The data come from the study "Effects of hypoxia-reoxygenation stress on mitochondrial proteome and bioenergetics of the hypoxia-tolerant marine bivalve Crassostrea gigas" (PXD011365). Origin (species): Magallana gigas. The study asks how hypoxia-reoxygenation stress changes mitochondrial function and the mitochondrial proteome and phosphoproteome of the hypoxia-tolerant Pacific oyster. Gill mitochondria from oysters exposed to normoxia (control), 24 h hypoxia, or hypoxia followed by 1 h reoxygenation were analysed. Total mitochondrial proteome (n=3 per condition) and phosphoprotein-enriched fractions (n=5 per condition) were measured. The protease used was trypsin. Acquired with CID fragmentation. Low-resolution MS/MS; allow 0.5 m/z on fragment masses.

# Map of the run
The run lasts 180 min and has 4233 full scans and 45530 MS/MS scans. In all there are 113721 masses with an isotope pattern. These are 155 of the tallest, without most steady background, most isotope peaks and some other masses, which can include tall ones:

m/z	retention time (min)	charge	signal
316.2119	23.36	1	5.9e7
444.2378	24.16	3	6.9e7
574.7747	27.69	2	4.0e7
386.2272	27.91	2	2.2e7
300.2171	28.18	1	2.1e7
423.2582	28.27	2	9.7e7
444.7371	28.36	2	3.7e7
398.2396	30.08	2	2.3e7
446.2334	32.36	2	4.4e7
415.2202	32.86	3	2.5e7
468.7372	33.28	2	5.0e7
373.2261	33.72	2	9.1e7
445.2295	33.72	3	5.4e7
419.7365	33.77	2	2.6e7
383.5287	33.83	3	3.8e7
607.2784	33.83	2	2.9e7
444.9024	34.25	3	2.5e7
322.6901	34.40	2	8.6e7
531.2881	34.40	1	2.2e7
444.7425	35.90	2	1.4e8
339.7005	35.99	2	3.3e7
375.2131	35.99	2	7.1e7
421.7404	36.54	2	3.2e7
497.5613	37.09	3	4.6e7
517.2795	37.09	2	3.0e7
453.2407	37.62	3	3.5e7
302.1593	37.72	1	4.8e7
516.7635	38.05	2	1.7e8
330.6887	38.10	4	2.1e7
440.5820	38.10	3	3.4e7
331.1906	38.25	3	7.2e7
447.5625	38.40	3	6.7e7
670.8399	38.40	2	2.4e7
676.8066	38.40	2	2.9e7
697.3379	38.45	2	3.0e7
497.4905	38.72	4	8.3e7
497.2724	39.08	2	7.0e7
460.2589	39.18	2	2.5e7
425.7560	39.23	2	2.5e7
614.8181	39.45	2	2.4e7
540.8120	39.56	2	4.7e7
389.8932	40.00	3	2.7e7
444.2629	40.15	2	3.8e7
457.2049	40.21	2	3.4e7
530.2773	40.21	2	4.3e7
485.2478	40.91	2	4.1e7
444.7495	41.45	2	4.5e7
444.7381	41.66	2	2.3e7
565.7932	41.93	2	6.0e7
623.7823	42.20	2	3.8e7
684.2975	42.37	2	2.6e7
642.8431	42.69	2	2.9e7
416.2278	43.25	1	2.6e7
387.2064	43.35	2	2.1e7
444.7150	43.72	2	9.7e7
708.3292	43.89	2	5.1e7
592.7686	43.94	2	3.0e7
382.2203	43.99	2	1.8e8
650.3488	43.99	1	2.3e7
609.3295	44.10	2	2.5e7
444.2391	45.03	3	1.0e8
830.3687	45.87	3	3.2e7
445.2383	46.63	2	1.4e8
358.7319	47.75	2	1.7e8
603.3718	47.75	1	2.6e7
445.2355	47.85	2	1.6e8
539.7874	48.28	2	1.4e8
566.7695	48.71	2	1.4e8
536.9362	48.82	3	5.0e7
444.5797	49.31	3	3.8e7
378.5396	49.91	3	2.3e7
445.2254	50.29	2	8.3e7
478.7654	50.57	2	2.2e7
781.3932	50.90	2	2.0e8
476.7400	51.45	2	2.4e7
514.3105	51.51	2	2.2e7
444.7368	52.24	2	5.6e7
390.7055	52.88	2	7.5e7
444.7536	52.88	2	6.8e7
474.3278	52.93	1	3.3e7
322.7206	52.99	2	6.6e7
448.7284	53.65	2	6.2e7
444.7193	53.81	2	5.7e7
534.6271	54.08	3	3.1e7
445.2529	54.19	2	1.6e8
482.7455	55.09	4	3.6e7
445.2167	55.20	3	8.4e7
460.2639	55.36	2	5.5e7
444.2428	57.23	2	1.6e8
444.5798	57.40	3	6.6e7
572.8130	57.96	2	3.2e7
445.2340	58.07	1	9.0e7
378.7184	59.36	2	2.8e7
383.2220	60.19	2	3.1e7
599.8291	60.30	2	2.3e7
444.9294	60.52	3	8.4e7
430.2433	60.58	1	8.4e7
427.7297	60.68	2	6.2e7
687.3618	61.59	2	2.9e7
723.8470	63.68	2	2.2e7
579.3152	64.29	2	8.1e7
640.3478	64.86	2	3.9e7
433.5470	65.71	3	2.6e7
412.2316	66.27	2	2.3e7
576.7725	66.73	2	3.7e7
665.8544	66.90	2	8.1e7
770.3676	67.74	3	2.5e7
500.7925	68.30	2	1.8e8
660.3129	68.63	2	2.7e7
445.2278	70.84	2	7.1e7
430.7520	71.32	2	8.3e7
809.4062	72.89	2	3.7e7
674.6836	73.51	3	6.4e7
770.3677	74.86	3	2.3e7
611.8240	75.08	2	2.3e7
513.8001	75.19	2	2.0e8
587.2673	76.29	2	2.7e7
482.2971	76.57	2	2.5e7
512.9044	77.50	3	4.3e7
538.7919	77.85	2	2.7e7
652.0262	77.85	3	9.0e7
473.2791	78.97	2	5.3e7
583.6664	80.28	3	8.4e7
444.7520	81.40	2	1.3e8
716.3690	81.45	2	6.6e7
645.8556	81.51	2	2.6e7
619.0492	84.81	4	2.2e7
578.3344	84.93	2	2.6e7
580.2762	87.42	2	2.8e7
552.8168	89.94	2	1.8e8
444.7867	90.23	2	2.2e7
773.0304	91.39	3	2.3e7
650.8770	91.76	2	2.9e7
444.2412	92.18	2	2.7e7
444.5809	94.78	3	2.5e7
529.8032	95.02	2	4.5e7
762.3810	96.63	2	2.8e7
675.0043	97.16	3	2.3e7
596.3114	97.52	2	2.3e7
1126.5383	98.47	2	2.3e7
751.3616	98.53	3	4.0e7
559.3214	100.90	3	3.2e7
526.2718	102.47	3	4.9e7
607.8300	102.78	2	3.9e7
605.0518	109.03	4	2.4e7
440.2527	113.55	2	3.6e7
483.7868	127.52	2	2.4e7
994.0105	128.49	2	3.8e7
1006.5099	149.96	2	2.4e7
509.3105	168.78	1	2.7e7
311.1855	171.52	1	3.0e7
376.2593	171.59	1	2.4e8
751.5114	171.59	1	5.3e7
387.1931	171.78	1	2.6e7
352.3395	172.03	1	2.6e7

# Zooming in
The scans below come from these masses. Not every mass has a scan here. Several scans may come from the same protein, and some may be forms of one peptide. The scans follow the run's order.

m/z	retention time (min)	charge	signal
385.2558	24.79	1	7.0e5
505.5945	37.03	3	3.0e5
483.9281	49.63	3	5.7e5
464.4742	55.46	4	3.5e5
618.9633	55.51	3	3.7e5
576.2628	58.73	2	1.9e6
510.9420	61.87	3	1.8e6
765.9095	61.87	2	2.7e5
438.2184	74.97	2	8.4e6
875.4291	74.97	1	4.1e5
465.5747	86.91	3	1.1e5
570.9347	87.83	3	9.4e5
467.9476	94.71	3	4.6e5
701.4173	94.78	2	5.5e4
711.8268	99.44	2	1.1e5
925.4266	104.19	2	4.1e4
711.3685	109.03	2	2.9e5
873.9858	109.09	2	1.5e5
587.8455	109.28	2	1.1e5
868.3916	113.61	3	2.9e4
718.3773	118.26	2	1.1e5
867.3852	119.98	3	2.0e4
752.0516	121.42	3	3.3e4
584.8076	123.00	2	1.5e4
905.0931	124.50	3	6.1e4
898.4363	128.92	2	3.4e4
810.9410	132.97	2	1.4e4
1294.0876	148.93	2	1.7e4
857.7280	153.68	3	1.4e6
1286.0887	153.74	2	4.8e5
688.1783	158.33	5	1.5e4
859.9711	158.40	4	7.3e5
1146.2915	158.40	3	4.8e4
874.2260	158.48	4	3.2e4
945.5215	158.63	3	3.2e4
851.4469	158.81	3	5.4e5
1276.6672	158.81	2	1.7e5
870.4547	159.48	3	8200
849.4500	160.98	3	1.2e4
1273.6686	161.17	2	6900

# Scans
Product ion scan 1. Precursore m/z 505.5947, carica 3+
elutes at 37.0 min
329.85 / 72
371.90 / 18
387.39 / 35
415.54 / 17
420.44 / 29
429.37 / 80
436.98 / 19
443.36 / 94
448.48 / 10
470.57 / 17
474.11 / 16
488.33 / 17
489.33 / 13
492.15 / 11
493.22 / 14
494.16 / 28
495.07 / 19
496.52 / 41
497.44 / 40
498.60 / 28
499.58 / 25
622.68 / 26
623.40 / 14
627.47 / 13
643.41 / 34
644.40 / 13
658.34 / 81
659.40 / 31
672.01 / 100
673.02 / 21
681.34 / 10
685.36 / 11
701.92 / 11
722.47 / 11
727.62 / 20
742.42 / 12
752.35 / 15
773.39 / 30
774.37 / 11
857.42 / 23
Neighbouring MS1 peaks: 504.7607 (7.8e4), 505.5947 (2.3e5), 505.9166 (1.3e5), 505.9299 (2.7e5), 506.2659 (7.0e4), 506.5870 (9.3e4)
Best hit: ATNKVEVDPDAVEK (fairly confident, 90%)
Source protein: Vesicle-fusing ATPase (CGI_10008099, K1P7K8, Magallana gigas)
Matched peaks: {"y6 2+": 329.85, "b7 2+": 371.90, "y7 2+": 387.39, "b8 2+": 429.37, "y8 2+": 436.98, "b6": 643.41, "b6 isotope": 644.40, "y6": 658.34, "y6 isotope": 659.40, "y12 2+": 672.01, "y13 2+": 722.47, "b7": 742.42, "y7": 773.39, "y7 isotope": 774.37, "b8": 857.42}

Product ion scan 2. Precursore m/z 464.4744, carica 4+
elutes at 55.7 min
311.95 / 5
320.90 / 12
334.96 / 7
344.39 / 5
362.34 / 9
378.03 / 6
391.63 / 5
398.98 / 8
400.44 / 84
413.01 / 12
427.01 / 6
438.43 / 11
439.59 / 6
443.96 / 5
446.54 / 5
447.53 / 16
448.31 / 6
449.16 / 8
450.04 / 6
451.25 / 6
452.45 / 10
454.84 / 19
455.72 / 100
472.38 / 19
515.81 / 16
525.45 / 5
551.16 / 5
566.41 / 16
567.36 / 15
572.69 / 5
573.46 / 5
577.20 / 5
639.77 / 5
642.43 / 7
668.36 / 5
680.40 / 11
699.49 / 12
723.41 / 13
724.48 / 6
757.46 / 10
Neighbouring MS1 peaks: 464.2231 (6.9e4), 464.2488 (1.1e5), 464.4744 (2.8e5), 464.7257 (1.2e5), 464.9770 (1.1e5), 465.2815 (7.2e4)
Best hit: KM[+15.9949]DVSFTSPVFHSSNR (fairly confident, 90%)
Source protein: Uncharacterized protein (A0A8W8MMD0, Magallana gigas)
Matched peaks: {"y8 2+": 472.38, "y9 2+": 515.81, "y10 2+": 566.41, "b5": 577.20, "y11 2+": 639.77}

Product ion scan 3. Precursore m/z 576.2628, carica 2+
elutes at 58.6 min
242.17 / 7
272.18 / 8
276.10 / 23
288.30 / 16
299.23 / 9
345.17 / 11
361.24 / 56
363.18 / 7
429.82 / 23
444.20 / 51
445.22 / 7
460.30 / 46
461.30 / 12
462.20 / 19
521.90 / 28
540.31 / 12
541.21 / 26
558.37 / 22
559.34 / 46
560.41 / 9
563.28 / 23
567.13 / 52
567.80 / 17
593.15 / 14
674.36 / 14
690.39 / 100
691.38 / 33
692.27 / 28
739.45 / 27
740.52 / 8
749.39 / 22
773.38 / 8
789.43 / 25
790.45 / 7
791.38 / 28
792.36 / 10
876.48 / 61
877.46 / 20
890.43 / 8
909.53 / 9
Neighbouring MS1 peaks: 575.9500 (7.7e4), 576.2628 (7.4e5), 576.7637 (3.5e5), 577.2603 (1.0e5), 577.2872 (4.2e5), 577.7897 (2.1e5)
Best hit: DC[+57.0215]SVMVVGER (confident, 99%)
Source protein: Uncharacterized protein (A0A8W8MMD0, Magallana gigas)
Matched peaks: {"b2": 276.10, "b3-H2O": 345.17, "y3": 361.24, "b3": 363.18, "b4-H2O": 444.20, "y4": 460.30, "y4 isotope": 461.30, "b4": 462.20, "y5": 559.34, "y5 isotope": 560.41, "precursor-H2O 2+": 567.13, "b5": 593.15, "b6-H2O": 674.36, "y6": 690.39, "y6 isotope": 691.38, "b7-H2O": 773.38, "y7": 789.43, "y7 isotope": 790.45, "b7": 791.38, "b7 isotope": 792.36, "y8": 876.48, "y8 isotope": 877.46}

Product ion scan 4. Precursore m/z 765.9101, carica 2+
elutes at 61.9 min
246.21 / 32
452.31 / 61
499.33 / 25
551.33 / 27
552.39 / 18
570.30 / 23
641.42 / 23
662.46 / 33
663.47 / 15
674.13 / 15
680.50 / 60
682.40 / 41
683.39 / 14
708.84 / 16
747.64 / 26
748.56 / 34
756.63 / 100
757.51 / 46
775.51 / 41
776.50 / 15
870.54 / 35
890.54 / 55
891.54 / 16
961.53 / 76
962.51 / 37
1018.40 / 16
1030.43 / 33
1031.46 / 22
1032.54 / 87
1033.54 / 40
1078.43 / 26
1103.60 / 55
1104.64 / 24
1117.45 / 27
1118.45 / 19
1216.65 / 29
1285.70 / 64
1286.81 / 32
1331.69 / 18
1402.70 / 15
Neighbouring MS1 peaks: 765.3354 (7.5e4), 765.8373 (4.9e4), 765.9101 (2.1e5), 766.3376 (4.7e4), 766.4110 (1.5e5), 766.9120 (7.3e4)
Best hit: KADLAAADLTVTDAR (confident, 99%)
Source protein: Uncharacterized protein (A0A8W8MMD0, Magallana gigas)
Matched peaks: {"y2": 246.21, "b5": 499.33, "b6": 570.30, "b7": 641.42, "y6": 662.46, "y6 isotope": 663.47, "precursor-H2O 2+": 756.63, "y7": 775.51, "y7 isotope": 776.50, "y8": 890.54, "y8 isotope": 891.54, "y9": 961.53, "y9 isotope": 962.51, "y10": 1032.54, "y10 isotope": 1033.54, "y11": 1103.60, "y11 isotope": 1104.64, "y12": 1216.65, "b13": 1285.70, "b13 isotope": 1286.81, "y13": 1331.69, "y14": 1402.70}

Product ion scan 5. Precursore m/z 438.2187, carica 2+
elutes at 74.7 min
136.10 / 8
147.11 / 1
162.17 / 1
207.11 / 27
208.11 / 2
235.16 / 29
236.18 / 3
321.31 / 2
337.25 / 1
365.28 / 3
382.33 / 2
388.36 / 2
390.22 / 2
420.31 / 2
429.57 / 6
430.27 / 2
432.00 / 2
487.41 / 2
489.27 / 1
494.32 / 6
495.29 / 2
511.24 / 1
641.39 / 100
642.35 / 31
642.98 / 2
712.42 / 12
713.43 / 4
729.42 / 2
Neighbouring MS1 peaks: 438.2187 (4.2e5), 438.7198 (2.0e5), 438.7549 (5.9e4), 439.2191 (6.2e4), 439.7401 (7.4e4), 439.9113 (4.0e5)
Best hit: YAFEFAK (confident, 99%)
Source protein: Isopropylmalate dehydrogenase-like domain-containing protein (A0A8W8LMZ0, Magallana gigas)
Matched peaks: {"a2": 207.11, "b2": 235.16, "y3": 365.28, "b3": 382.33, "y4": 494.32, "y4 isotope": 495.29, "b4": 511.24, "y5": 641.39, "y5 isotope": 642.35, "y6": 712.42, "y6 isotope": 713.43, "b6": 729.42}

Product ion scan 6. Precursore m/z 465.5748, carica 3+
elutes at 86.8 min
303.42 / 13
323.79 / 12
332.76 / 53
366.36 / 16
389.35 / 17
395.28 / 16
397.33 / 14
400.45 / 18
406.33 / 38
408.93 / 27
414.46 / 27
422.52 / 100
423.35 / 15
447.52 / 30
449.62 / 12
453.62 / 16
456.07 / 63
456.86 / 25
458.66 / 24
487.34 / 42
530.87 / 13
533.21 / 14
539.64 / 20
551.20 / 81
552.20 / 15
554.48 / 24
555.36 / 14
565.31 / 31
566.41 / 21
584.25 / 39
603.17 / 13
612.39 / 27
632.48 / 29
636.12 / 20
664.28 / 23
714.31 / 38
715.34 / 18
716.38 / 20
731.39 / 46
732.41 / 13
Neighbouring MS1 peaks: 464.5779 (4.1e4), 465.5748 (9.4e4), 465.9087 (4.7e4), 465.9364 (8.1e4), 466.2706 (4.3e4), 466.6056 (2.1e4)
Best hit: KLGDGLFLESC[+57.0215]R (confident, 99%)
Source protein: Isopropylmalate dehydrogenase-like domain-containing protein (A0A8W8LMZ0, Magallana gigas)
Matched peaks: {"y5 2+": 332.76, "b7 2+": 366.36, "y6 2+": 406.33, "b9 2+": 487.34, "b10 2+": 530.87, "y4-H2O": 533.21, "y4": 551.20, "y4 isotope": 552.20, "b6": 584.25, "y5": 664.28, "b7": 731.39, "b7 isotope": 732.41}

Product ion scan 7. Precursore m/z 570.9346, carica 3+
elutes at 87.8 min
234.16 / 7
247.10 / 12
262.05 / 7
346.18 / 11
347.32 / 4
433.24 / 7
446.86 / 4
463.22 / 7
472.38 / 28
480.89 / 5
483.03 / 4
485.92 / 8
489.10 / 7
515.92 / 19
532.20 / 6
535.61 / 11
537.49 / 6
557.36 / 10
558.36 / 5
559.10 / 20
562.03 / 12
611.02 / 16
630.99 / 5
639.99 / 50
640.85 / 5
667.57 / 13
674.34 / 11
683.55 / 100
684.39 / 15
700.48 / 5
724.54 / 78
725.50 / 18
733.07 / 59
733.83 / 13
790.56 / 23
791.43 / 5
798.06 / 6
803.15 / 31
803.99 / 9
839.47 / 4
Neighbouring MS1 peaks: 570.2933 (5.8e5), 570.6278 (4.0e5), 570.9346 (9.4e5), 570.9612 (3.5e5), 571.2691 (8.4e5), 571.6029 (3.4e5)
Compared with scan 2, this peptide measures about 144.09 Da lighter. Recurring here: that scan's y8 2+, y9 2+ and y11 2+.
Best hit: MDVSFTSPVFHSSNR (confident, 99%)
Source protein: Uncharacterized protein (A0A8W8MMD0, Magallana gigas)
Matched peaks: {"b2": 247.10, "b3": 346.18, "y4": 463.22, "y8 2+": 472.38, "y13 3+": 489.10, "y9 2+": 515.92, "y10-H2O 2+": 557.36, "y11 2+": 639.99, "y12-H2O 2+": 674.34, "y12 2+": 683.55, "y13 2+": 733.07, "y14 2+": 790.56}

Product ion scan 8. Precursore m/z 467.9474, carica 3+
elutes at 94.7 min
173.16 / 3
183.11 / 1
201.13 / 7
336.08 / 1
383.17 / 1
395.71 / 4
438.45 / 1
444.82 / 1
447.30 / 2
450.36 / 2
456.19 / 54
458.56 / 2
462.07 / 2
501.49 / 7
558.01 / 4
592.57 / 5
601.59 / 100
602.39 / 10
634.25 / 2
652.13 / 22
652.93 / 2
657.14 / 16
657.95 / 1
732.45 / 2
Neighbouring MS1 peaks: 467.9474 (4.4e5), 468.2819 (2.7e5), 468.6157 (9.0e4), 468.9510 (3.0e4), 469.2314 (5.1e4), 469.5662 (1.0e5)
Best hit: VTSILRPPFLMK (confident, 99%)
Source protein: Uncharacterized protein (A0A8W8MMD0, Magallana gigas)
Matched peaks: {"a2": 173.16, "b2": 201.13, "precursor-H2O 3+": 462.07, "y8 2+": 501.49, "y9 2+": 558.01, "y10-H2O 2+": 592.57, "y10 2+": 601.59, "y11 2+": 652.13, "y6": 732.45}

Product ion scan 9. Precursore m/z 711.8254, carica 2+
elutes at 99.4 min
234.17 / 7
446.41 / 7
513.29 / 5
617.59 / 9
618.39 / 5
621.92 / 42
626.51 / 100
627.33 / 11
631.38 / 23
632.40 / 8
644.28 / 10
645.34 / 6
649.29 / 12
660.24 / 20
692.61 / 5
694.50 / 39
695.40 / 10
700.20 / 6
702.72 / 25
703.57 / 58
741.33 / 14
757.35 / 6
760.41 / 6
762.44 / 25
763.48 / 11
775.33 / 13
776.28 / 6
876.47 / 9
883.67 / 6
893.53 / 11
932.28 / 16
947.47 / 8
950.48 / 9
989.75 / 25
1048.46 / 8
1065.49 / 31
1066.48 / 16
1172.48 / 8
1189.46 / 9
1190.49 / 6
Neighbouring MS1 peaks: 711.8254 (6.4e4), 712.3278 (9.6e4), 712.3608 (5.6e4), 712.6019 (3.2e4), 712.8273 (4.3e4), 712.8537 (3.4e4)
Best hit: GNWN[+0.9840]GMMGQLVSK (confident, 98%)
Source protein: Uncharacterized protein (A0A8W8MMD0, Magallana gigas)
Matched peaks: {"y2": 234.17, "y4": 446.41, "b5-NH3": 513.29, "y11 2+": 626.51, "y6": 631.38, "y6 isotope": 632.40, "b6-NH3": 644.28, "precursor-H2O 2+": 702.72, "y7": 762.44, "y7 isotope": 763.48, "b7-NH3": 775.33, "b7-NH3 isotope": 776.28, "y8-NH3": 876.47, "y8": 893.53, "y9": 950.48, "y10-NH3": 1048.46, "y10": 1065.49, "y10 isotope": 1066.48, "b11-NH3": 1172.48, "b11": 1189.46, "b11 isotope": 1190.49}

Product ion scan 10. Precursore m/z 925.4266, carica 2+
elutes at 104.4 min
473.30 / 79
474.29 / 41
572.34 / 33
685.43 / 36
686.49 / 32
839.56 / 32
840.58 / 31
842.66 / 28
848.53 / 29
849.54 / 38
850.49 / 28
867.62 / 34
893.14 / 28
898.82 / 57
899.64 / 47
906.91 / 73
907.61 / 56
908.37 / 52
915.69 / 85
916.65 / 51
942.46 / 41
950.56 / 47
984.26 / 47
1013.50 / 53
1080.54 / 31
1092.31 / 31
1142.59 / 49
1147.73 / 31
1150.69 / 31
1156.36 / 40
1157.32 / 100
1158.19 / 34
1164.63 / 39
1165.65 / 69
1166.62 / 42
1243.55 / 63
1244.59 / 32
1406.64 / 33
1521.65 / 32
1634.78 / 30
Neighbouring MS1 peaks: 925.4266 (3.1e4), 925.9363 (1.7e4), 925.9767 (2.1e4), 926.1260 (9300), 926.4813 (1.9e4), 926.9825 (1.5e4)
Best hit: SKLDYTEAC[+57.0215]LFESMR (confident, 99%)
Source protein: Steroid 21-hydroxylase (CYP356A1, A6YRK7, Magallana gigas)
Matched peaks: {"y7": 942.46, "y8": 1013.50, "y9": 1142.59, "y10": 1243.55, "y10 isotope": 1244.59, "y11": 1406.64, "y12": 1521.65, "y13": 1634.78}

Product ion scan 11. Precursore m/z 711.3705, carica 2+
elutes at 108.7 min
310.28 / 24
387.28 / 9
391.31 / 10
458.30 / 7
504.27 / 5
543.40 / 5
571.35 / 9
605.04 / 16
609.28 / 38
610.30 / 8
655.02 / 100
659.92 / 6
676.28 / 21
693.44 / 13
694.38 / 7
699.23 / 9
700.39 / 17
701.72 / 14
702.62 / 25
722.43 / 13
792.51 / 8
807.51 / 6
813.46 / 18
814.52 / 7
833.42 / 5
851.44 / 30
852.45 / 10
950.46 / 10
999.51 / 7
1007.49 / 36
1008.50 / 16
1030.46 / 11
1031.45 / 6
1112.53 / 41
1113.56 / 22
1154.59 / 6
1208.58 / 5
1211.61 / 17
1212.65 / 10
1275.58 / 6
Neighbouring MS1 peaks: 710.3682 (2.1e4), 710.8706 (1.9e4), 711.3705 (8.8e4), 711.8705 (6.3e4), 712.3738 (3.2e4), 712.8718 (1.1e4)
Best hit: LPGFGVELPSDYK (confident, 99%)
Source protein: Steroid 21-hydroxylase (CYP356A1, A6YRK7, Magallana gigas)
Matched peaks: {"y2": 310.28, "a4": 387.28, "y9 2+": 504.27, "a6": 543.40, "b6": 571.35, "y5": 609.28, "y5 isotope": 610.30, "y12 2+": 655.02, "b7": 700.39, "precursor-H2O 2+": 702.62, "y6": 722.43, "b8": 813.46, "b8 isotope": 814.52, "y7-H2O": 833.42, "y7": 851.44, "y7 isotope": 852.45, "y8": 950.46, "y9": 1007.49, "y9 isotope": 1008.50, "b11": 1112.53, "b11 isotope": 1113.56, "y10": 1154.59, "y11": 1211.61, "y11 isotope": 1212.65, "b12": 1275.58}

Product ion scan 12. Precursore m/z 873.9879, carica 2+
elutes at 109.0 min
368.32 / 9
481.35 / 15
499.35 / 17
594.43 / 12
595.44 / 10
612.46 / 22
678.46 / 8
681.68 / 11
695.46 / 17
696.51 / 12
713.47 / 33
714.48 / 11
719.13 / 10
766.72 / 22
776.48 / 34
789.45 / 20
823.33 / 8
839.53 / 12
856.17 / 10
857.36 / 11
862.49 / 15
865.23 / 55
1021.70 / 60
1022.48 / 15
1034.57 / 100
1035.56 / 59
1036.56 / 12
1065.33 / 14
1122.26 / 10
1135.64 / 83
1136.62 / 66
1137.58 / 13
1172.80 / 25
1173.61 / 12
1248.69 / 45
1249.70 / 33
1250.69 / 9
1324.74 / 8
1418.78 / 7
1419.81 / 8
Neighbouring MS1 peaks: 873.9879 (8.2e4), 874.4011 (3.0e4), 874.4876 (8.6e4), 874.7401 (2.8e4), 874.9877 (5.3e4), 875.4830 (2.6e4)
Best hit: SQLGLLTPNTTVVFEK (confident, 99%)
Source protein: Vesicle-fusing ATPase (CGI_10008099, K1P7K8, Magallana gigas)
Matched peaks: {"b4-H2O": 368.32, "b5-H2O": 481.35, "b5": 499.35, "b6-H2O": 594.43, "b6": 612.46, "y12 2+": 681.68, "b7-H2O": 695.46, "b7": 713.47, "b7 isotope": 714.48, "y14 2+": 766.72, "y7": 823.33, "precursor-H2O 2+": 865.23, "y9": 1034.57, "y9 isotope": 1035.56, "y10": 1135.64, "y10 isotope": 1136.62, "y11": 1248.69, "y11 isotope": 1249.70, "b13": 1324.74, "y13": 1418.78, "y13 isotope": 1419.81}

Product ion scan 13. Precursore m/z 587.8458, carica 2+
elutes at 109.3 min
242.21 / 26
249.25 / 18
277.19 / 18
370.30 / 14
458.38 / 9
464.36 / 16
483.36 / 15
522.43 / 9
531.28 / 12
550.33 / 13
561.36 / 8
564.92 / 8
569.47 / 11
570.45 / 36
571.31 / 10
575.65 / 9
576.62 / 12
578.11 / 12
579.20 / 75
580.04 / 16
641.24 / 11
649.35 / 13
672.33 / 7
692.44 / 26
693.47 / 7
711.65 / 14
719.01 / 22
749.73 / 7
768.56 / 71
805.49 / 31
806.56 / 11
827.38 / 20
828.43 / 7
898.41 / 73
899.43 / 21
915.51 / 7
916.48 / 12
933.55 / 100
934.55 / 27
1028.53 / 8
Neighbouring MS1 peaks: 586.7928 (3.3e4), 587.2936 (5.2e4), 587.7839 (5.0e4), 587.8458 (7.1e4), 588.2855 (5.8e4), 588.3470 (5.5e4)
Best hit: LQQLLDGFIK (confident, 99%)
Source protein: Eukaryotic translation initiation factor 5 (CGI_10013849, K1Q8L9, Magallana gigas)
Matched peaks: {"b2": 242.21, "b3": 370.30, "y4": 464.36, "b4": 483.36, "y9 2+": 531.28, "y5-H2O": 561.36, "precursor-H2O 2+": 579.20, "y6": 692.44, "b7": 768.56, "y7": 805.49, "y7 isotope": 806.56, "b8": 915.51, "y8": 933.55, "y8 isotope": 934.55, "b9": 1028.53}

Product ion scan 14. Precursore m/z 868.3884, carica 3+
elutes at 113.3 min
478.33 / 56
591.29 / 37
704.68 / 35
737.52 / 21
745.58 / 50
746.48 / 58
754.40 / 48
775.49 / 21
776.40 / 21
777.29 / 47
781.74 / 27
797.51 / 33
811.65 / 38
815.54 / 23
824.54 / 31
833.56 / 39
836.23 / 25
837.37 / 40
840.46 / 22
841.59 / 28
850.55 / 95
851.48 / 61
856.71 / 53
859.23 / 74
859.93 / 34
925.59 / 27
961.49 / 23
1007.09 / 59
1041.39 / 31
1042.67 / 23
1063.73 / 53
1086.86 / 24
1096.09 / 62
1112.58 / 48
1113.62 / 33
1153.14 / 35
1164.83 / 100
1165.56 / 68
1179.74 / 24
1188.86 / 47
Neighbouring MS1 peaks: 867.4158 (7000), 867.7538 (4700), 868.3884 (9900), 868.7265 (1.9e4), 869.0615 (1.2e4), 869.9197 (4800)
Best hit: NIANPTGM[+15.9949]LLASC[+57.0215]DM[+15.9949]LDYIGC[+57.0215]NK (fairly confident, 90%)
Source protein: Isopropylmalate dehydrogenase-like domain-containing protein (A0A8W8LMZ0, Magallana gigas)
Matched peaks: {"y4": 478.33, "y5": 591.29, "y12 2+": 746.48, "y6": 754.40, "y13 2+": 781.74, "b15 2+": 811.65, "b8": 815.54, "b17 2+": 925.59, "b18 2+": 1007.09, "b10": 1041.39, "b19 2+": 1063.73, "y19 2+": 1096.09, "b11": 1112.58, "b11 isotope": 1113.62, "y20 2+": 1153.14, "y21-H2O 2+": 1179.74, "y21 2+": 1188.86}

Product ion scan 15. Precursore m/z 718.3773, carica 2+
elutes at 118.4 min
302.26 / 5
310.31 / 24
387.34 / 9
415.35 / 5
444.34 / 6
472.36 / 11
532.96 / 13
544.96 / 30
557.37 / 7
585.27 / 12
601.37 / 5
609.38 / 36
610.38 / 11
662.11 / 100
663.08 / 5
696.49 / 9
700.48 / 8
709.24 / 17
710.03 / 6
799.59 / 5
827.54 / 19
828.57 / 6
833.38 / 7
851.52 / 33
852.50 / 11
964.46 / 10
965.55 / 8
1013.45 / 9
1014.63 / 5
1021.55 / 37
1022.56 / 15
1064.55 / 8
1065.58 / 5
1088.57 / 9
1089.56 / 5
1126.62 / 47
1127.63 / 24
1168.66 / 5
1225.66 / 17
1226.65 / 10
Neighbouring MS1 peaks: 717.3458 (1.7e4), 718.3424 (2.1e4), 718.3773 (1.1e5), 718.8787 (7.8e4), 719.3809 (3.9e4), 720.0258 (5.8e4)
Best hit: not identified

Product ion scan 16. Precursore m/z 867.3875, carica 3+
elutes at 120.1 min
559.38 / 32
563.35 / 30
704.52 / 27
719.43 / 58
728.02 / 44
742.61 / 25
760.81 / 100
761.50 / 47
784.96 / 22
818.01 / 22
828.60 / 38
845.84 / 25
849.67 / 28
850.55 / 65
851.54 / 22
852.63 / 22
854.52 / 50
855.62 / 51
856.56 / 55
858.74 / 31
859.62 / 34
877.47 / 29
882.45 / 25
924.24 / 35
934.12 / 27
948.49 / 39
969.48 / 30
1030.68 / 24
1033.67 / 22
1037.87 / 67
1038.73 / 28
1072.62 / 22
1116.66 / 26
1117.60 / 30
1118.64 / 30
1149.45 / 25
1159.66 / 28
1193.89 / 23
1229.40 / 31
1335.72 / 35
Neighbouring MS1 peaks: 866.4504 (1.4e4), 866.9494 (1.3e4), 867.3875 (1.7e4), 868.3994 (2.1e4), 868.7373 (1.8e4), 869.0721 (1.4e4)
Best hit: no confident match

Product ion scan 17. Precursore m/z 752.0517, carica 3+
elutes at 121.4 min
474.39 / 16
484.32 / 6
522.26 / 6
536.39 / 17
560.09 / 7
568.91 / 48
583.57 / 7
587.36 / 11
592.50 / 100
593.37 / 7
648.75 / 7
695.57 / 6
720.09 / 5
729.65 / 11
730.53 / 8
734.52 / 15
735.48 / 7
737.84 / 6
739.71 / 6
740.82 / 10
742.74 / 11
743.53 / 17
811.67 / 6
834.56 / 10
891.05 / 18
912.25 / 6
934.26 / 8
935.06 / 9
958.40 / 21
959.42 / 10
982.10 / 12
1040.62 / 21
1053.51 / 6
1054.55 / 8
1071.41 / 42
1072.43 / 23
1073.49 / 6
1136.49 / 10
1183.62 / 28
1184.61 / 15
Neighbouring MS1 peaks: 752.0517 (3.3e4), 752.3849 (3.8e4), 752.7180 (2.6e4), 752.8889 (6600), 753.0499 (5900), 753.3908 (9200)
Best hit: C[+57.0215]LAASEDPNIPQEEIISIVR (fairly confident, 90%)
Source protein: Uncharacterized protein (CGI_10025435, K1Q0J8, Magallana gigas)
Matched peaks: {"y4": 474.39, "b10 2+": 536.39, "y5": 587.36, "y10 2+": 592.50, "b15 2+": 834.56, "b16 2+": 891.05, "b17 2+": 934.26, "b9": 958.40, "b9 isotope": 959.42, "b18-H2O 2+ or y18-H2O 2+": 982.10, "b19 2+": 1040.62, "b10-H2O": 1053.51, "b10": 1071.41, "b10 isotope": 1072.43, "y10": 1183.62, "y10 isotope": 1184.61}

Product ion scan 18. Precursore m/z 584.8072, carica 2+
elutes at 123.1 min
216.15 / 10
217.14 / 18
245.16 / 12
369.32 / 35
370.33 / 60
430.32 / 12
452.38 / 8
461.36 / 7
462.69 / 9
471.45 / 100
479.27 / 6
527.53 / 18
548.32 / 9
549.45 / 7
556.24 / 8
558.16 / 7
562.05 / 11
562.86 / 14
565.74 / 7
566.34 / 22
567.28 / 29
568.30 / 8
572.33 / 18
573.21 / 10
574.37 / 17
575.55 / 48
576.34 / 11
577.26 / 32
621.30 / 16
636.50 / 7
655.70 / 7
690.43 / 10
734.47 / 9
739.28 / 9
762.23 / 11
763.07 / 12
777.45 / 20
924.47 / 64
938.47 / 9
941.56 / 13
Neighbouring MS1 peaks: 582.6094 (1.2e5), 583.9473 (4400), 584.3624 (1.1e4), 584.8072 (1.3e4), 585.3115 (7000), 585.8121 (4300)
Best hit: MIFSIFPEGK (confident, 99%)
Source protein: Evolutionarily conserved signaling intermediate in Toll pathway, mitochondrial (A0A8W8N672, Magallana gigas)
Matched peaks: {"a2": 217.14, "b2": 245.16, "y4": 430.32, "b4-H2O": 461.36, "y8 2+": 462.69, "b4": 479.27, "b5-H2O": 574.37, "precursor-H2O 2+": 575.55, "y5": 577.26, "y6": 690.43, "b6": 739.28, "y7": 777.45, "y8": 924.47}

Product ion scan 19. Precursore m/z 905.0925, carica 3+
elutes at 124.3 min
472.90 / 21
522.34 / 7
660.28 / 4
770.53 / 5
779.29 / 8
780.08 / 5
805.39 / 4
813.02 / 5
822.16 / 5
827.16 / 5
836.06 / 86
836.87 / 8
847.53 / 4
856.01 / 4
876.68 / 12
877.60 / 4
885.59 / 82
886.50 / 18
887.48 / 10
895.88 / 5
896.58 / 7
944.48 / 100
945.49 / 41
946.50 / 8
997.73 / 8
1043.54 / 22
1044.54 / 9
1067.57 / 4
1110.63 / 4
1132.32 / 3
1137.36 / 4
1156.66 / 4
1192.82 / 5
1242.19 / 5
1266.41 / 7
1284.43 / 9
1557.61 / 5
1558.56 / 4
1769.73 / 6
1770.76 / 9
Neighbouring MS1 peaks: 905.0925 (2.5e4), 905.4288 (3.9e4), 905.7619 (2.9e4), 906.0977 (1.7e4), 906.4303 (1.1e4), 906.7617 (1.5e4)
Best hit: ENTEGEYSNLEYQIVPGC[+71.0371]IENLK (doubtful, 35%)
Source protein: Isopropylmalate dehydrogenase-like domain-containing protein (A0A8W8LMZ0, Magallana gigas), if the peptide is right
Matched peaks: {"y8 2+": 472.90, "y9 2+": 522.34, "b6": 660.28, "b13 2+": 779.29, "b7-H2O": 805.39, "b14 2+": 836.06, "y7": 847.53, "b15-H2O 2+": 876.68, "b15 2+": 885.59, "y8": 944.48, "y8 isotope": 945.49, "y9": 1043.54, "y9 isotope": 1044.54, "b10": 1137.36, "y10": 1156.66, "b11": 1266.41, "b13": 1557.61, "b13 isotope": 1558.56, "b15": 1769.73}

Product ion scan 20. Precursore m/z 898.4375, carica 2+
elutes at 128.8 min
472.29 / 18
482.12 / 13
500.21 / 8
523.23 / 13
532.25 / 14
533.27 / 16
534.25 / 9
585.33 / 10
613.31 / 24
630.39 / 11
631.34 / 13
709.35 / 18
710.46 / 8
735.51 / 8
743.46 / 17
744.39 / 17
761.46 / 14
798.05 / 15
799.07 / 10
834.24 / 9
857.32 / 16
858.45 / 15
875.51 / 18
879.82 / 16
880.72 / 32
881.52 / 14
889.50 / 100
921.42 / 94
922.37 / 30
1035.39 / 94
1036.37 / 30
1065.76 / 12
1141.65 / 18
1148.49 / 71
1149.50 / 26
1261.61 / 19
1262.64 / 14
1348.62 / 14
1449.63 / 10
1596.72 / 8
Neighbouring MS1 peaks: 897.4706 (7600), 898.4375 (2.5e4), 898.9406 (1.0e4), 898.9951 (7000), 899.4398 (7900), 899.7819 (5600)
Best hit: QAFTSIINPDWDFNK (confident, 99%)
Source protein: Vesicle-fusing ATPase (CGI_10008099, K1P7K8, Magallana gigas)
Matched peaks: {"y4": 523.23, "b6-H2O": 630.39, "b6-NH3": 631.34, "y5": 709.35, "y5 isotope": 710.46, "b7-H2O": 743.46, "b7-NH3": 744.39, "b7": 761.46, "b8": 875.51, "precursor-H2O 2+": 889.50, "y7": 921.42, "y7 isotope": 922.37, "y8": 1035.39, "y8 isotope": 1036.37, "y9": 1148.49, "y9 isotope": 1149.50, "y10": 1261.61, "y10 isotope": 1262.64, "y11": 1348.62, "y12": 1449.63, "y13": 1596.72}

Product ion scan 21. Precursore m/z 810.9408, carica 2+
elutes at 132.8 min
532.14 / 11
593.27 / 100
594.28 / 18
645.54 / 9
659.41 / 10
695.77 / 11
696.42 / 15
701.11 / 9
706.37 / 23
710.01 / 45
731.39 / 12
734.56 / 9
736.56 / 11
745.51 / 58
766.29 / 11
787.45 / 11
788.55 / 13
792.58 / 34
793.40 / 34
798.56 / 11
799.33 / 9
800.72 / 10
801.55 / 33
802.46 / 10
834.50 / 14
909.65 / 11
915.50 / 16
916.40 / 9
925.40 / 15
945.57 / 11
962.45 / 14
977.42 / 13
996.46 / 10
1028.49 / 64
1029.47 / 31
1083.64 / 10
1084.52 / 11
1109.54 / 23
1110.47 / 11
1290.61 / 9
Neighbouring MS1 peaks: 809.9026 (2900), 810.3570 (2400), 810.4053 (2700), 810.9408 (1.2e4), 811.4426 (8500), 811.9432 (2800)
Best hit: ALVEVFQQLPFSSR (fairly confident, 90%)
Source protein: G-protein coupled receptors family 1 profile domain-containing protein (A0A8W8NA19, Magallana gigas)
Matched peaks: {"y5": 593.27, "y5 isotope": 594.28, "b6": 659.41, "y6": 706.37, "y12-H2O 2+": 710.01, "b7": 787.45, "precursor-H2O 2+": 801.55, "y7": 834.50, "b8": 915.50, "b8 isotope": 916.40, "y8": 962.45, "b9": 1028.49, "b9 isotope": 1029.47, "y9": 1109.54, "y9 isotope": 1110.47}

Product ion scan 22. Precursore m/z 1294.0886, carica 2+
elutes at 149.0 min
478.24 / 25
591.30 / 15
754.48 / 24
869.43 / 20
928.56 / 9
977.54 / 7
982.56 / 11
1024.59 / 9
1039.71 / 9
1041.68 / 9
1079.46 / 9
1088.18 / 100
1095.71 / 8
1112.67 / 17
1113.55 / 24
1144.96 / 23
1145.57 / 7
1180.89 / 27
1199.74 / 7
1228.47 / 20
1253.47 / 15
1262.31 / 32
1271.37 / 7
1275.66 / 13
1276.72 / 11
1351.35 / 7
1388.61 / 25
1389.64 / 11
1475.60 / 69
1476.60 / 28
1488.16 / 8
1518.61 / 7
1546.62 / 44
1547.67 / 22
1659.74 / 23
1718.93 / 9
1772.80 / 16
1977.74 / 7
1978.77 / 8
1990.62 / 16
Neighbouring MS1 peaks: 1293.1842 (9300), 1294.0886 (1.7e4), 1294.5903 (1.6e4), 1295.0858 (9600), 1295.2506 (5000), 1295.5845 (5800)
Relative to scan 14, the neutral mass is about 15.98 Da lighter. The peaks in common include that scan's b10, b11, y4, y5 and y6. Moved by the same mass, divided by the ion's charge: that scan's y19 2+ to 1088.18, y20 2+ to 1144.96, y21 2+ to 1180.89.
Best hit: NIANPTGM[+15.9949]LLASC[+57.0215]DMLDYIGC[+57.0215]NK (confident, 99%)
Source protein: Isopropylmalate dehydrogenase-like domain-containing protein (A0A8W8LMZ0, Magallana gigas)
Matched peaks: {"y4": 478.24, "y5": 591.30, "y6": 754.48, "y7": 869.43, "b9": 928.56, "y8": 982.56, "b10-NH3": 1024.59, "y18 2+": 1039.71, "b10": 1041.68, "y19 2+": 1088.18, "b11": 1112.67, "y9": 1113.55, "y20 2+": 1144.96, "y21 2+": 1180.89, "b12": 1199.74, "y10": 1228.47, "y11": 1388.61, "y11 isotope": 1389.64, "y12": 1475.60, "y12 isotope": 1476.60, "y13": 1546.62, "y13 isotope": 1547.67, "y14": 1659.74, "b16": 1718.93, "y15": 1772.80}

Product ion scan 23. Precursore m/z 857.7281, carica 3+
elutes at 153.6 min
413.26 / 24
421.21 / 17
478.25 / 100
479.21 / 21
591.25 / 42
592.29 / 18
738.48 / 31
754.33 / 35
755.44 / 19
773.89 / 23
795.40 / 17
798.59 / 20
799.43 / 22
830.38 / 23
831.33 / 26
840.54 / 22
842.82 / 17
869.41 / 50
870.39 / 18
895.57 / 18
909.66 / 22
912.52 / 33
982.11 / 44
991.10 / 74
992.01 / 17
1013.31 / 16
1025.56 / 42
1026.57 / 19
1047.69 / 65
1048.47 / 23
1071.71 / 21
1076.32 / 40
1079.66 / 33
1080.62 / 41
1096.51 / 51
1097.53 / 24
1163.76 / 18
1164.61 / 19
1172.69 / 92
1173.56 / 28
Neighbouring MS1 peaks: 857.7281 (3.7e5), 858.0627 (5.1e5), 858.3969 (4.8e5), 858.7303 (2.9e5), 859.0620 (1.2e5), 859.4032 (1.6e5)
Against scan 22, the neutral mass is about 16.00 Da lighter. Shared peaks include scan 22's y4, y5, y6 and y7. Moved by the same mass, divided by the ion's charge: that scan's b9 to 912.52, b10 to 1025.56, y21 2+ to 1172.69.
Best hit: NIANPTGMLLASC[+57.0215]DMLDYIGC[+57.0215]NK (confident, 99%)
Source protein: Isopropylmalate dehydrogenase-like domain-containing protein (A0A8W8LMZ0, Magallana gigas)
Matched peaks: {"b4": 413.26, "y3": 421.21, "y4": 478.25, "y4 isotope": 479.21, "y5": 591.25, "y12 2+": 738.48, "y6": 754.33, "y6 isotope": 755.44, "y13 2+": 773.89, "b15 2+": 795.40, "b8": 799.43, "y14 2+": 830.38, "y7": 869.41, "y7 isotope": 870.39, "b17 2+": 909.66, "b9": 912.52, "b18-H2O 2+": 982.11, "b18 2+": 991.10, "b10": 1025.56, "b10 isotope": 1026.57, "b19 2+": 1047.69, "b20 2+": 1076.32, "b11 or y9-NH3": 1096.51, "y21-H2O 2+": 1163.76, "y21 2+": 1172.69}

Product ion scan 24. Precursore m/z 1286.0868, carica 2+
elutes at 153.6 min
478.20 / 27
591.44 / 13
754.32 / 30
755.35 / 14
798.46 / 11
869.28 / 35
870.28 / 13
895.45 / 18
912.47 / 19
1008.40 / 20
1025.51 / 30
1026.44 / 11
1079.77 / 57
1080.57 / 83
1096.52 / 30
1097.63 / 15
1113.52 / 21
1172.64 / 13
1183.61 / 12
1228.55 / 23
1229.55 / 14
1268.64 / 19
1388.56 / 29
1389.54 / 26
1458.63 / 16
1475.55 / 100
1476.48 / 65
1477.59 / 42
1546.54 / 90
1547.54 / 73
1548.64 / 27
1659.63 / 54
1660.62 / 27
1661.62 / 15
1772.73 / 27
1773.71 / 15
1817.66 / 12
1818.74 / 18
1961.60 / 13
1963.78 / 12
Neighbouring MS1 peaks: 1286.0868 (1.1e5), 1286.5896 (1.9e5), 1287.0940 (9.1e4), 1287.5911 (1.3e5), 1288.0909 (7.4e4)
Same neutral mass as scan 23, at another charge and at about the same time. Shared peaks include that scan's b9, b10, y4, y5, y6, y7 and y21 2+.
Best hit: NIANPTGMLLASC[+57.0215]DMLDYIGC[+57.0215]NK (confident, 99%)
Source protein: Isopropylmalate dehydrogenase-like domain-containing protein (A0A8W8LMZ0, Magallana gigas)
Matched peaks: {"y4": 478.20, "y5": 591.44, "y6": 754.32, "y6 isotope": 755.35, "y7": 869.28, "y7 isotope": 870.28, "b9-NH3": 895.45, "b9": 912.47, "b10-NH3": 1008.40, "b10": 1025.51, "b10 isotope": 1026.44, "y19 2+": 1079.77, "b11": 1096.52, "b11 isotope": 1097.63, "y9": 1113.52, "y21 2+": 1172.64, "b12": 1183.61, "y10": 1228.55, "y10 isotope": 1229.55, "y11": 1388.56, "y11 isotope": 1389.54, "b14": 1458.63, "y12": 1475.55, "y12 isotope": 1476.48, "y13": 1546.54, "y13 isotope": 1547.54, "y14": 1659.63, "y14 isotope": 1660.62, "y15": 1772.73, "y15 isotope": 1773.71, "b17": 1817.66, "b18-NH3": 1963.78}

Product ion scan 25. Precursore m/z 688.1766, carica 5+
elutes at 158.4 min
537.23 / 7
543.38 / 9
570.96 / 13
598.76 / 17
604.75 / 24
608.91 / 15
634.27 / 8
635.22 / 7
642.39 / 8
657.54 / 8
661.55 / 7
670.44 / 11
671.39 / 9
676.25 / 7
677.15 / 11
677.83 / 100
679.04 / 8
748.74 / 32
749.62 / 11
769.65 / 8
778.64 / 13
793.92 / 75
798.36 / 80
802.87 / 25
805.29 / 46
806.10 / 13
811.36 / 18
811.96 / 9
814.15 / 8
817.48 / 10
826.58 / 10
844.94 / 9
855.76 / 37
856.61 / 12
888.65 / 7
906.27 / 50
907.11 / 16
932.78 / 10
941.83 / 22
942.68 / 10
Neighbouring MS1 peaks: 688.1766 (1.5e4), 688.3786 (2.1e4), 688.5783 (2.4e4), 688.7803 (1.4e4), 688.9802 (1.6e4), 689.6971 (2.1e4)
Best hit: VMSVDKVQTPDLGGQATTLEVIQAIIEDIKPK (fairly confident, 90%)
Source protein: Isopropylmalate dehydrogenase-like domain-containing protein (A0A8W8LMZ0, Magallana gigas)
Matched peaks: {"b10 2+": 543.38, "b6-H2O": 642.39, "b12 2+": 657.54, "y13 2+": 748.74, "b15 2+": 778.64, "b16 2+": 814.15, "y15 2+ or b17-H2O 2+": 855.76, "y16 2+": 906.27, "y17 2+": 941.83}

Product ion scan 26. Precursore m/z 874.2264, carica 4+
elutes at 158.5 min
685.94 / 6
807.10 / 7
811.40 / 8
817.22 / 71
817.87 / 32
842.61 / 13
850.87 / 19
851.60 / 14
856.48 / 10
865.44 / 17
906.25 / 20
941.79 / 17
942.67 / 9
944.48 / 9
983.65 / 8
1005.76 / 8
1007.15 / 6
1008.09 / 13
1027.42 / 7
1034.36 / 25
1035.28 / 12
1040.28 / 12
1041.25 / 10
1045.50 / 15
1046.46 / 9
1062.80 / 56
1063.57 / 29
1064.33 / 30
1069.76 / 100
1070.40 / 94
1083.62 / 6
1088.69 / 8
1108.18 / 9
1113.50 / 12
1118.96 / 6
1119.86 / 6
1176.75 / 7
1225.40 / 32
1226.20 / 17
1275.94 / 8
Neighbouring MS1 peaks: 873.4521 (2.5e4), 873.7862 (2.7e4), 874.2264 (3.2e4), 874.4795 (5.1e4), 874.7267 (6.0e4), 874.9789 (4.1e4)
Best hit: [+57.0215]-VMSVDKVQTPDLGGQATTLEVIQAIIEDIKPK (doubtful, 30%)
Source protein: Isopropylmalate dehydrogenase-like domain-containing protein (A0A8W8LMZ0, Magallana gigas), if the peptide is right
Matched peaks: {"b12 2+": 685.94, "b15 2+": 807.10, "y23 3+": 817.22, "y7 or b16 2+": 842.61, "y16 2+": 906.25, "y17 2+": 941.79, "b8": 944.48, "y18 2+": 1005.76, "b9-H2O": 1027.42, "y19 2+": 1034.36, "b9": 1045.50, "b9 isotope": 1046.46, "y20 2+": 1062.80, "y30 3+": 1069.76, "y31 3+": 1113.50, "y21 2+": 1118.96, "y22 2+": 1176.75, "y23 2+": 1225.40, "y24 2+": 1275.94}

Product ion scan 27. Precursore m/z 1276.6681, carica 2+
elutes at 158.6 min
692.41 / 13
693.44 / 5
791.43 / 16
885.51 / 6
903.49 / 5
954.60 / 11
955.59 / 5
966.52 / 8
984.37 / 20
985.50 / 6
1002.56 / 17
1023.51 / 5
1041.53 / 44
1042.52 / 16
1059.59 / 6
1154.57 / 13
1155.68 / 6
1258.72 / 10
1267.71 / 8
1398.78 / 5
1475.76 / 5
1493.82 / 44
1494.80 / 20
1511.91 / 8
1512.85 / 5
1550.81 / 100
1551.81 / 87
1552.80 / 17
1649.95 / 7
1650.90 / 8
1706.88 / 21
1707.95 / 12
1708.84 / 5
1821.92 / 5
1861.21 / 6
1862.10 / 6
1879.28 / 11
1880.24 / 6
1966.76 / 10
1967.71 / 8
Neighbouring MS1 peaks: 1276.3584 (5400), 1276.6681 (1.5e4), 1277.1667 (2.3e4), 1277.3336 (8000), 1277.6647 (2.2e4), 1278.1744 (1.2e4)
Best hit: TTVTALSGDGVGPELLSYVQEIFR (confident, 99%)
Source protein: Isopropylmalate dehydrogenase-like domain-containing protein (A0A8W8LMZ0, Magallana gigas)
Matched peaks: {"y5": 692.41, "y5 isotope": 693.44, "y6": 791.43, "b10-H2O": 885.51, "b10": 903.49, "y7": 954.60, "y7 isotope": 955.59, "b11-H2O": 984.37, "b11": 1002.56, "y8-H2O": 1023.51, "y8": 1041.53, "y8 isotope": 1042.52, "b12": 1059.59, "y9": 1154.57, "y9 isotope": 1155.68, "b15": 1398.78, "y12-H2O": 1475.76, "y12": 1493.82, "y12 isotope": 1494.80, "b16": 1511.91, "b16 isotope": 1512.85, "y13": 1550.81, "y13 isotope": 1551.81, "y14": 1649.95, "y14 isotope": 1650.90, "y15": 1706.88, "y15 isotope": 1707.95, "y16": 1821.92}

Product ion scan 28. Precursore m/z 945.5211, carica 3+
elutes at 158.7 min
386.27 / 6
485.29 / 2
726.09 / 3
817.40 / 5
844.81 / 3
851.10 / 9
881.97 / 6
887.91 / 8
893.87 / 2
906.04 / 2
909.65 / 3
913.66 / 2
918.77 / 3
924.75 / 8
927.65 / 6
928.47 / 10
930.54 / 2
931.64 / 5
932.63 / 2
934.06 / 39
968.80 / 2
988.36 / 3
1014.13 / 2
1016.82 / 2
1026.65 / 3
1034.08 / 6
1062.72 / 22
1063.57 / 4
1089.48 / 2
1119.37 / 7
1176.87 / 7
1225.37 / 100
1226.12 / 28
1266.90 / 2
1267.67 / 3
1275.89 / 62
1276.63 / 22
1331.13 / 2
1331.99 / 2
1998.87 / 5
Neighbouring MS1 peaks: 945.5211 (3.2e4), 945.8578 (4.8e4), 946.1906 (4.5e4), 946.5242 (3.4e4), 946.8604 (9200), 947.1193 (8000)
Best hit: [+57.0215]-VQTPDLGGQATTLEVIQAIIEDIKPK (doubtful, 35%)
Source protein: Isopropylmalate dehydrogenase-like domain-containing protein (A0A8W8LMZ0, Magallana gigas), if the peptide is right
Matched peaks: {"b3": 386.27, "y4": 485.29, "y23 3+": 817.40, "y24 3+": 851.10, "y25-NH3 3+ or y25-H2O 3+": 887.91, "b18-H2O 2+": 931.64, "y9": 1026.65, "y19 2+": 1034.08, "y20 2+": 1062.72, "y21 2+": 1119.37, "y22 2+": 1176.87, "y23 2+": 1225.37, "y11": 1267.67, "y24 2+": 1275.89}

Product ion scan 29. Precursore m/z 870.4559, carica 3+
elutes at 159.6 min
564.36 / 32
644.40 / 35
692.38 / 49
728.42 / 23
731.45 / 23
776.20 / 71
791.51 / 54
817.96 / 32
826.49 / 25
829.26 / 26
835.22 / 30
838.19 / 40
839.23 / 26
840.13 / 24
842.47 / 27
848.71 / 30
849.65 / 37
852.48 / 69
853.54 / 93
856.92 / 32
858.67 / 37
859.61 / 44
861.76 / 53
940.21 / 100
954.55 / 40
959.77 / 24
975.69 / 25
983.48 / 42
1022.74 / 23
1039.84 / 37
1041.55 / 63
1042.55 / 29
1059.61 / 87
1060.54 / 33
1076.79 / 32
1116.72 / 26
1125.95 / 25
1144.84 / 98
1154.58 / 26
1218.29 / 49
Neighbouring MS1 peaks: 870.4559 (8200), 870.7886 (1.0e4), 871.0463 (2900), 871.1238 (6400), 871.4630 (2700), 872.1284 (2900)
Against scan 27, this peptide measures about 57.02 Da heavier. Recurring here: that scan's y5, y6, y7, y8 and y9. Shifted by that mass: scan 27's b11 to 1059.61, b12 to 1116.72.
Best hit: [+57.0215]-TTVTALSGDGVGPELLSYVQEIFR (tentative, 60%)
Source protein: Isopropylmalate dehydrogenase-like domain-containing protein (A0A8W8LMZ0, Magallana gigas), if the peptide is right
Matched peaks: {"y4": 564.36, "b6": 644.40, "y5": 692.38, "b15 2+": 728.42, "b7": 731.45, "y13 2+": 776.20, "y6": 791.51, "y17 2+": 940.21, "y7": 954.55, "b19 2+": 959.77, "y18 2+": 983.48, "y8": 1041.55, "y8 isotope": 1042.55, "b11": 1059.61, "b11 isotope": 1060.54, "b12": 1116.72, "y21 2+": 1125.95, "b22 2+": 1144.84, "y9": 1154.58, "b23 2+": 1218.29}

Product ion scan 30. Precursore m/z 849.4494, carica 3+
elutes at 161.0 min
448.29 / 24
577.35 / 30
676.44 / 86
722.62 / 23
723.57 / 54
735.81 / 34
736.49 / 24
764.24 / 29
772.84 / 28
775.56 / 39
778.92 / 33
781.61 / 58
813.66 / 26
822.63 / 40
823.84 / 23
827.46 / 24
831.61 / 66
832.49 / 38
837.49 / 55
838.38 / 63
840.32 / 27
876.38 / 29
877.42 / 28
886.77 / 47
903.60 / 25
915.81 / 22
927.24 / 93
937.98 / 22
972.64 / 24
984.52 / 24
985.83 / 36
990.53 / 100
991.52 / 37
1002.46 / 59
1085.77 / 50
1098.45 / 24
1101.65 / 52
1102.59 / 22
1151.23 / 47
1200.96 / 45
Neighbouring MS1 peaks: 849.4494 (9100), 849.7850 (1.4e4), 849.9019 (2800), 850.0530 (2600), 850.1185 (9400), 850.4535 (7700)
Best hit: VSFGPQTWVVLNDINTVVEAMVK (fairly confident, 90%)
Source protein: a variant or close relative of Steroid 21-hydroxylase (CYP356A1, A6YRK7, Magallana gigas)
Matched peaks: {"y4": 448.29, "y5": 577.35, "y6": 676.44, "b13 2+": 722.62, "y13 2+": 723.57, "y14 2+": 772.84, "y7": 775.56, "b14 2+": 778.92, "y15-H2O 2+": 813.66, "y15 2+": 822.63, "y8": 876.38, "b16 2+": 886.77, "b8": 903.60, "y16 2+": 915.81, "b17-H2O 2+": 927.24, "y9-H2O": 972.64, "b9-H2O": 984.52, "b18 2+": 985.83, "y9": 990.53, "y9 isotope": 991.52, "b9": 1002.46, "b20 2+": 1085.77, "b10": 1101.65, "b10 isotope": 1102.59, "b21 2+": 1151.23, "b22 2+": 1200.96}

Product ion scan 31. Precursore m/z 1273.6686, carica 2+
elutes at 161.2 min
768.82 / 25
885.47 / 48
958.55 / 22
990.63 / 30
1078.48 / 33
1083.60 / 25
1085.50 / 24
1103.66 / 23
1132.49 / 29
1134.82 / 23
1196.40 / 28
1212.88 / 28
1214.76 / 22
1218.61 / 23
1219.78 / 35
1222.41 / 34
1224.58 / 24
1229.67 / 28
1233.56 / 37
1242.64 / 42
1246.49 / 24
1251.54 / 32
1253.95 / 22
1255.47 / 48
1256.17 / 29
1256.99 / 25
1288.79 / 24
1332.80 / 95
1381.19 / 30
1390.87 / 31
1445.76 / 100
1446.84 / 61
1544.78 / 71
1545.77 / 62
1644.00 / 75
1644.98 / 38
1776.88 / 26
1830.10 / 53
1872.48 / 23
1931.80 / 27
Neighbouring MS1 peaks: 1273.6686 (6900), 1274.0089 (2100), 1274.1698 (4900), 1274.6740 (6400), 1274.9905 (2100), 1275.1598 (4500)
Best hit: VSFGPQTWVVLNDINTVVEAMVK (fairly confident, 90%)
Source protein: a variant or close relative of Steroid 21-hydroxylase (CYP356A1, A6YRK7, Magallana gigas)
Matched peaks: {"b8-H2O": 885.47, "y9": 990.63, "y19 2+": 1078.48, "b10-H2O": 1083.60, "y10": 1103.66, "b11": 1214.76, "y11": 1218.61, "y22 2+": 1224.58, "y12": 1332.80, "y13": 1445.76, "y13 isotope": 1446.84, "y14": 1544.78, "y14 isotope": 1545.77, "y15": 1644.00, "y15 isotope": 1644.98, "y16": 1830.10}

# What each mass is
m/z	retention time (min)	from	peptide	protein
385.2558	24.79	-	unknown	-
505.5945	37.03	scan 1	ATNKVEVDPDAVEK	Vesicle-fusing ATPase (K1P7K8)
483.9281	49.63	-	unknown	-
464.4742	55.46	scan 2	KM[+15.9949]DVSFTSPVFHSSNR	Uncharacterized protein (A0A8W8MMD0)
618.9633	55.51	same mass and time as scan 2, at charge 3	KM[+15.9949]DVSFTSPVFHSSNR	Uncharacterized protein (A0A8W8MMD0)
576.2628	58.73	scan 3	DC[+57.0215]SVMVVGER	Uncharacterized protein (A0A8W8MMD0)
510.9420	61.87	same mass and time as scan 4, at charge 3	KADLAAADLTVTDAR	Uncharacterized protein (A0A8W8MMD0)
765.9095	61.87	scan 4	KADLAAADLTVTDAR	Uncharacterized protein (A0A8W8MMD0)
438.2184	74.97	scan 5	YAFEFAK	Isopropylmalate dehydrogenase-like domain-containing protein (A0A8W8LMZ0)
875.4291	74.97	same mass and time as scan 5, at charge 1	YAFEFAK	Isopropylmalate dehydrogenase-like domain-containing protein (A0A8W8LMZ0)
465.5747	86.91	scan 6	KLGDGLFLESC[+57.0215]R	Isopropylmalate dehydrogenase-like domain-containing protein (A0A8W8LMZ0)
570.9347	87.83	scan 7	MDVSFTSPVFHSSNR	Uncharacterized protein (A0A8W8MMD0)
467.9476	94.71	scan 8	VTSILRPPFLMK	Uncharacterized protein (A0A8W8MMD0)
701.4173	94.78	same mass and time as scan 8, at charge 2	VTSILRPPFLMK	Uncharacterized protein (A0A8W8MMD0)
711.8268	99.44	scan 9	GNWN[+0.9840]GMMGQLVSK	Uncharacterized protein (A0A8W8MMD0)
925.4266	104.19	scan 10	SKLDYTEAC[+57.0215]LFESMR	CYP356A1
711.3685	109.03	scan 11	LPGFGVELPSDYK	CYP356A1
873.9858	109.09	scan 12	SQLGLLTPNTTVVFEK	Vesicle-fusing ATPase (K1P7K8)
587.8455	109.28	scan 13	LQQLLDGFIK	Eukaryotic translation initiation factor 5 (K1Q8L9)
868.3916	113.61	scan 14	NIANPTGM[+15.9949]LLASC[+57.0215]DM[+15.9949]LDYIGC[+57.0215]NK	Isopropylmalate dehydrogenase-like domain-containing protein (A0A8W8LMZ0)
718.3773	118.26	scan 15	unknown	-
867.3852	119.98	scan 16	unknown	-
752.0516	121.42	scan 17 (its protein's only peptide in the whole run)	C[+57.0215]LAASEDPNIPQEEIISIVR	Uncharacterized protein (K1Q0J8) (rests on one peptide)
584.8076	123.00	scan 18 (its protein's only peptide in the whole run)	MIFSIFPEGK	Evolutionarily conserved signaling intermediate in Toll pathway, mitochondrial (A0A8W8N672) (rests on one peptide)
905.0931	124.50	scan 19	ENTEGEYSNLEYQIVPGC[+71.0371]IENLK (only a guess)	Isopropylmalate dehydrogenase-like domain-containing protein (A0A8W8LMZ0), if the peptide is right
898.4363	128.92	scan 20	QAFTSIINPDWDFNK	Vesicle-fusing ATPase (K1P7K8)
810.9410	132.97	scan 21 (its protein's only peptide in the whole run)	ALVEVFQQLPFSSR	G-protein coupled receptors family 1 profile domain-containing protein (A0A8W8NA19) (rests on one peptide)
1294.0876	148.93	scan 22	NIANPTGM[+15.9949]LLASC[+57.0215]DMLDYIGC[+57.0215]NK	Isopropylmalate dehydrogenase-like domain-containing protein (A0A8W8LMZ0)
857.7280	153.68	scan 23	NIANPTGMLLASC[+57.0215]DMLDYIGC[+57.0215]NK	Isopropylmalate dehydrogenase-like domain-containing protein (A0A8W8LMZ0)
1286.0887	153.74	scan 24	NIANPTGMLLASC[+57.0215]DMLDYIGC[+57.0215]NK	Isopropylmalate dehydrogenase-like domain-containing protein (A0A8W8LMZ0)
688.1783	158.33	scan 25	VMSVDKVQTPDLGGQATTLEVIQAIIEDIKPK	Isopropylmalate dehydrogenase-like domain-containing protein (A0A8W8LMZ0)
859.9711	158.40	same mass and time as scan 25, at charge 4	VMSVDKVQTPDLGGQATTLEVIQAIIEDIKPK	Isopropylmalate dehydrogenase-like domain-containing protein (A0A8W8LMZ0)
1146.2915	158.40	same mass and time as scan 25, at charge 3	VMSVDKVQTPDLGGQATTLEVIQAIIEDIKPK	Isopropylmalate dehydrogenase-like domain-containing protein (A0A8W8LMZ0)
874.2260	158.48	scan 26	[+57.0215]-VMSVDKVQTPDLGGQATTLEVIQAIIEDIKPK (only a guess)	Isopropylmalate dehydrogenase-like domain-containing protein (A0A8W8LMZ0), if the peptide is right
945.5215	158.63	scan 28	[+57.0215]-VQTPDLGGQATTLEVIQAIIEDIKPK (only a guess)	Isopropylmalate dehydrogenase-like domain-containing protein (A0A8W8LMZ0), if the peptide is right
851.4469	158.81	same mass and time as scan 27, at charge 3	TTVTALSGDGVGPELLSYVQEIFR	Isopropylmalate dehydrogenase-like domain-containing protein (A0A8W8LMZ0)
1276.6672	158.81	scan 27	TTVTALSGDGVGPELLSYVQEIFR	Isopropylmalate dehydrogenase-like domain-containing protein (A0A8W8LMZ0)
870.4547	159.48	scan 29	[+57.0215]-TTVTALSGDGVGPELLSYVQEIFR (uncertain)	Isopropylmalate dehydrogenase-like domain-containing protein (A0A8W8LMZ0), if the peptide is right
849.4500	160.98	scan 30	VSFGPQTWVVLNDINTVVEAMVK	a variant or close relative of CYP356A1
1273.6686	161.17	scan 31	VSFGPQTWVVLNDINTVVEAMVK	a variant or close relative of CYP356A1

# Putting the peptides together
- Scans 1, 12 and 20: 3 peptides of Vesicle-fusing ATPase (CGI_10008099, K1P7K8, Magallana gigas). These scans cover residues 174-189, 205-219 and 461-474 of its 743 residues.
- Scans 2, 3, 4, 7, 8 and 9: 6 peptides of Uncharacterized protein (A0A8W8MMD0, Magallana gigas). These scans cover residues 24-35, 78-121 and 332-341 of its 470 residues.
- Scans 5, 6, 14, 22, 23, 24, 25 and 27: 5 peptides of Isopropylmalate dehydrogenase-like domain-containing protein (A0A8W8LMZ0, Magallana gigas). These scans cover residues 54-77, 202-208, 225-236, 320-342 and 354-385 of its 392 residues. Scans 19, 26, 28 and 29 may belong here too.
- Scans 10, 11, 30 and 31: 3 peptides of Steroid 21-hydroxylase (CYP356A1, A6YRK7, Magallana gigas) or of its close relatives.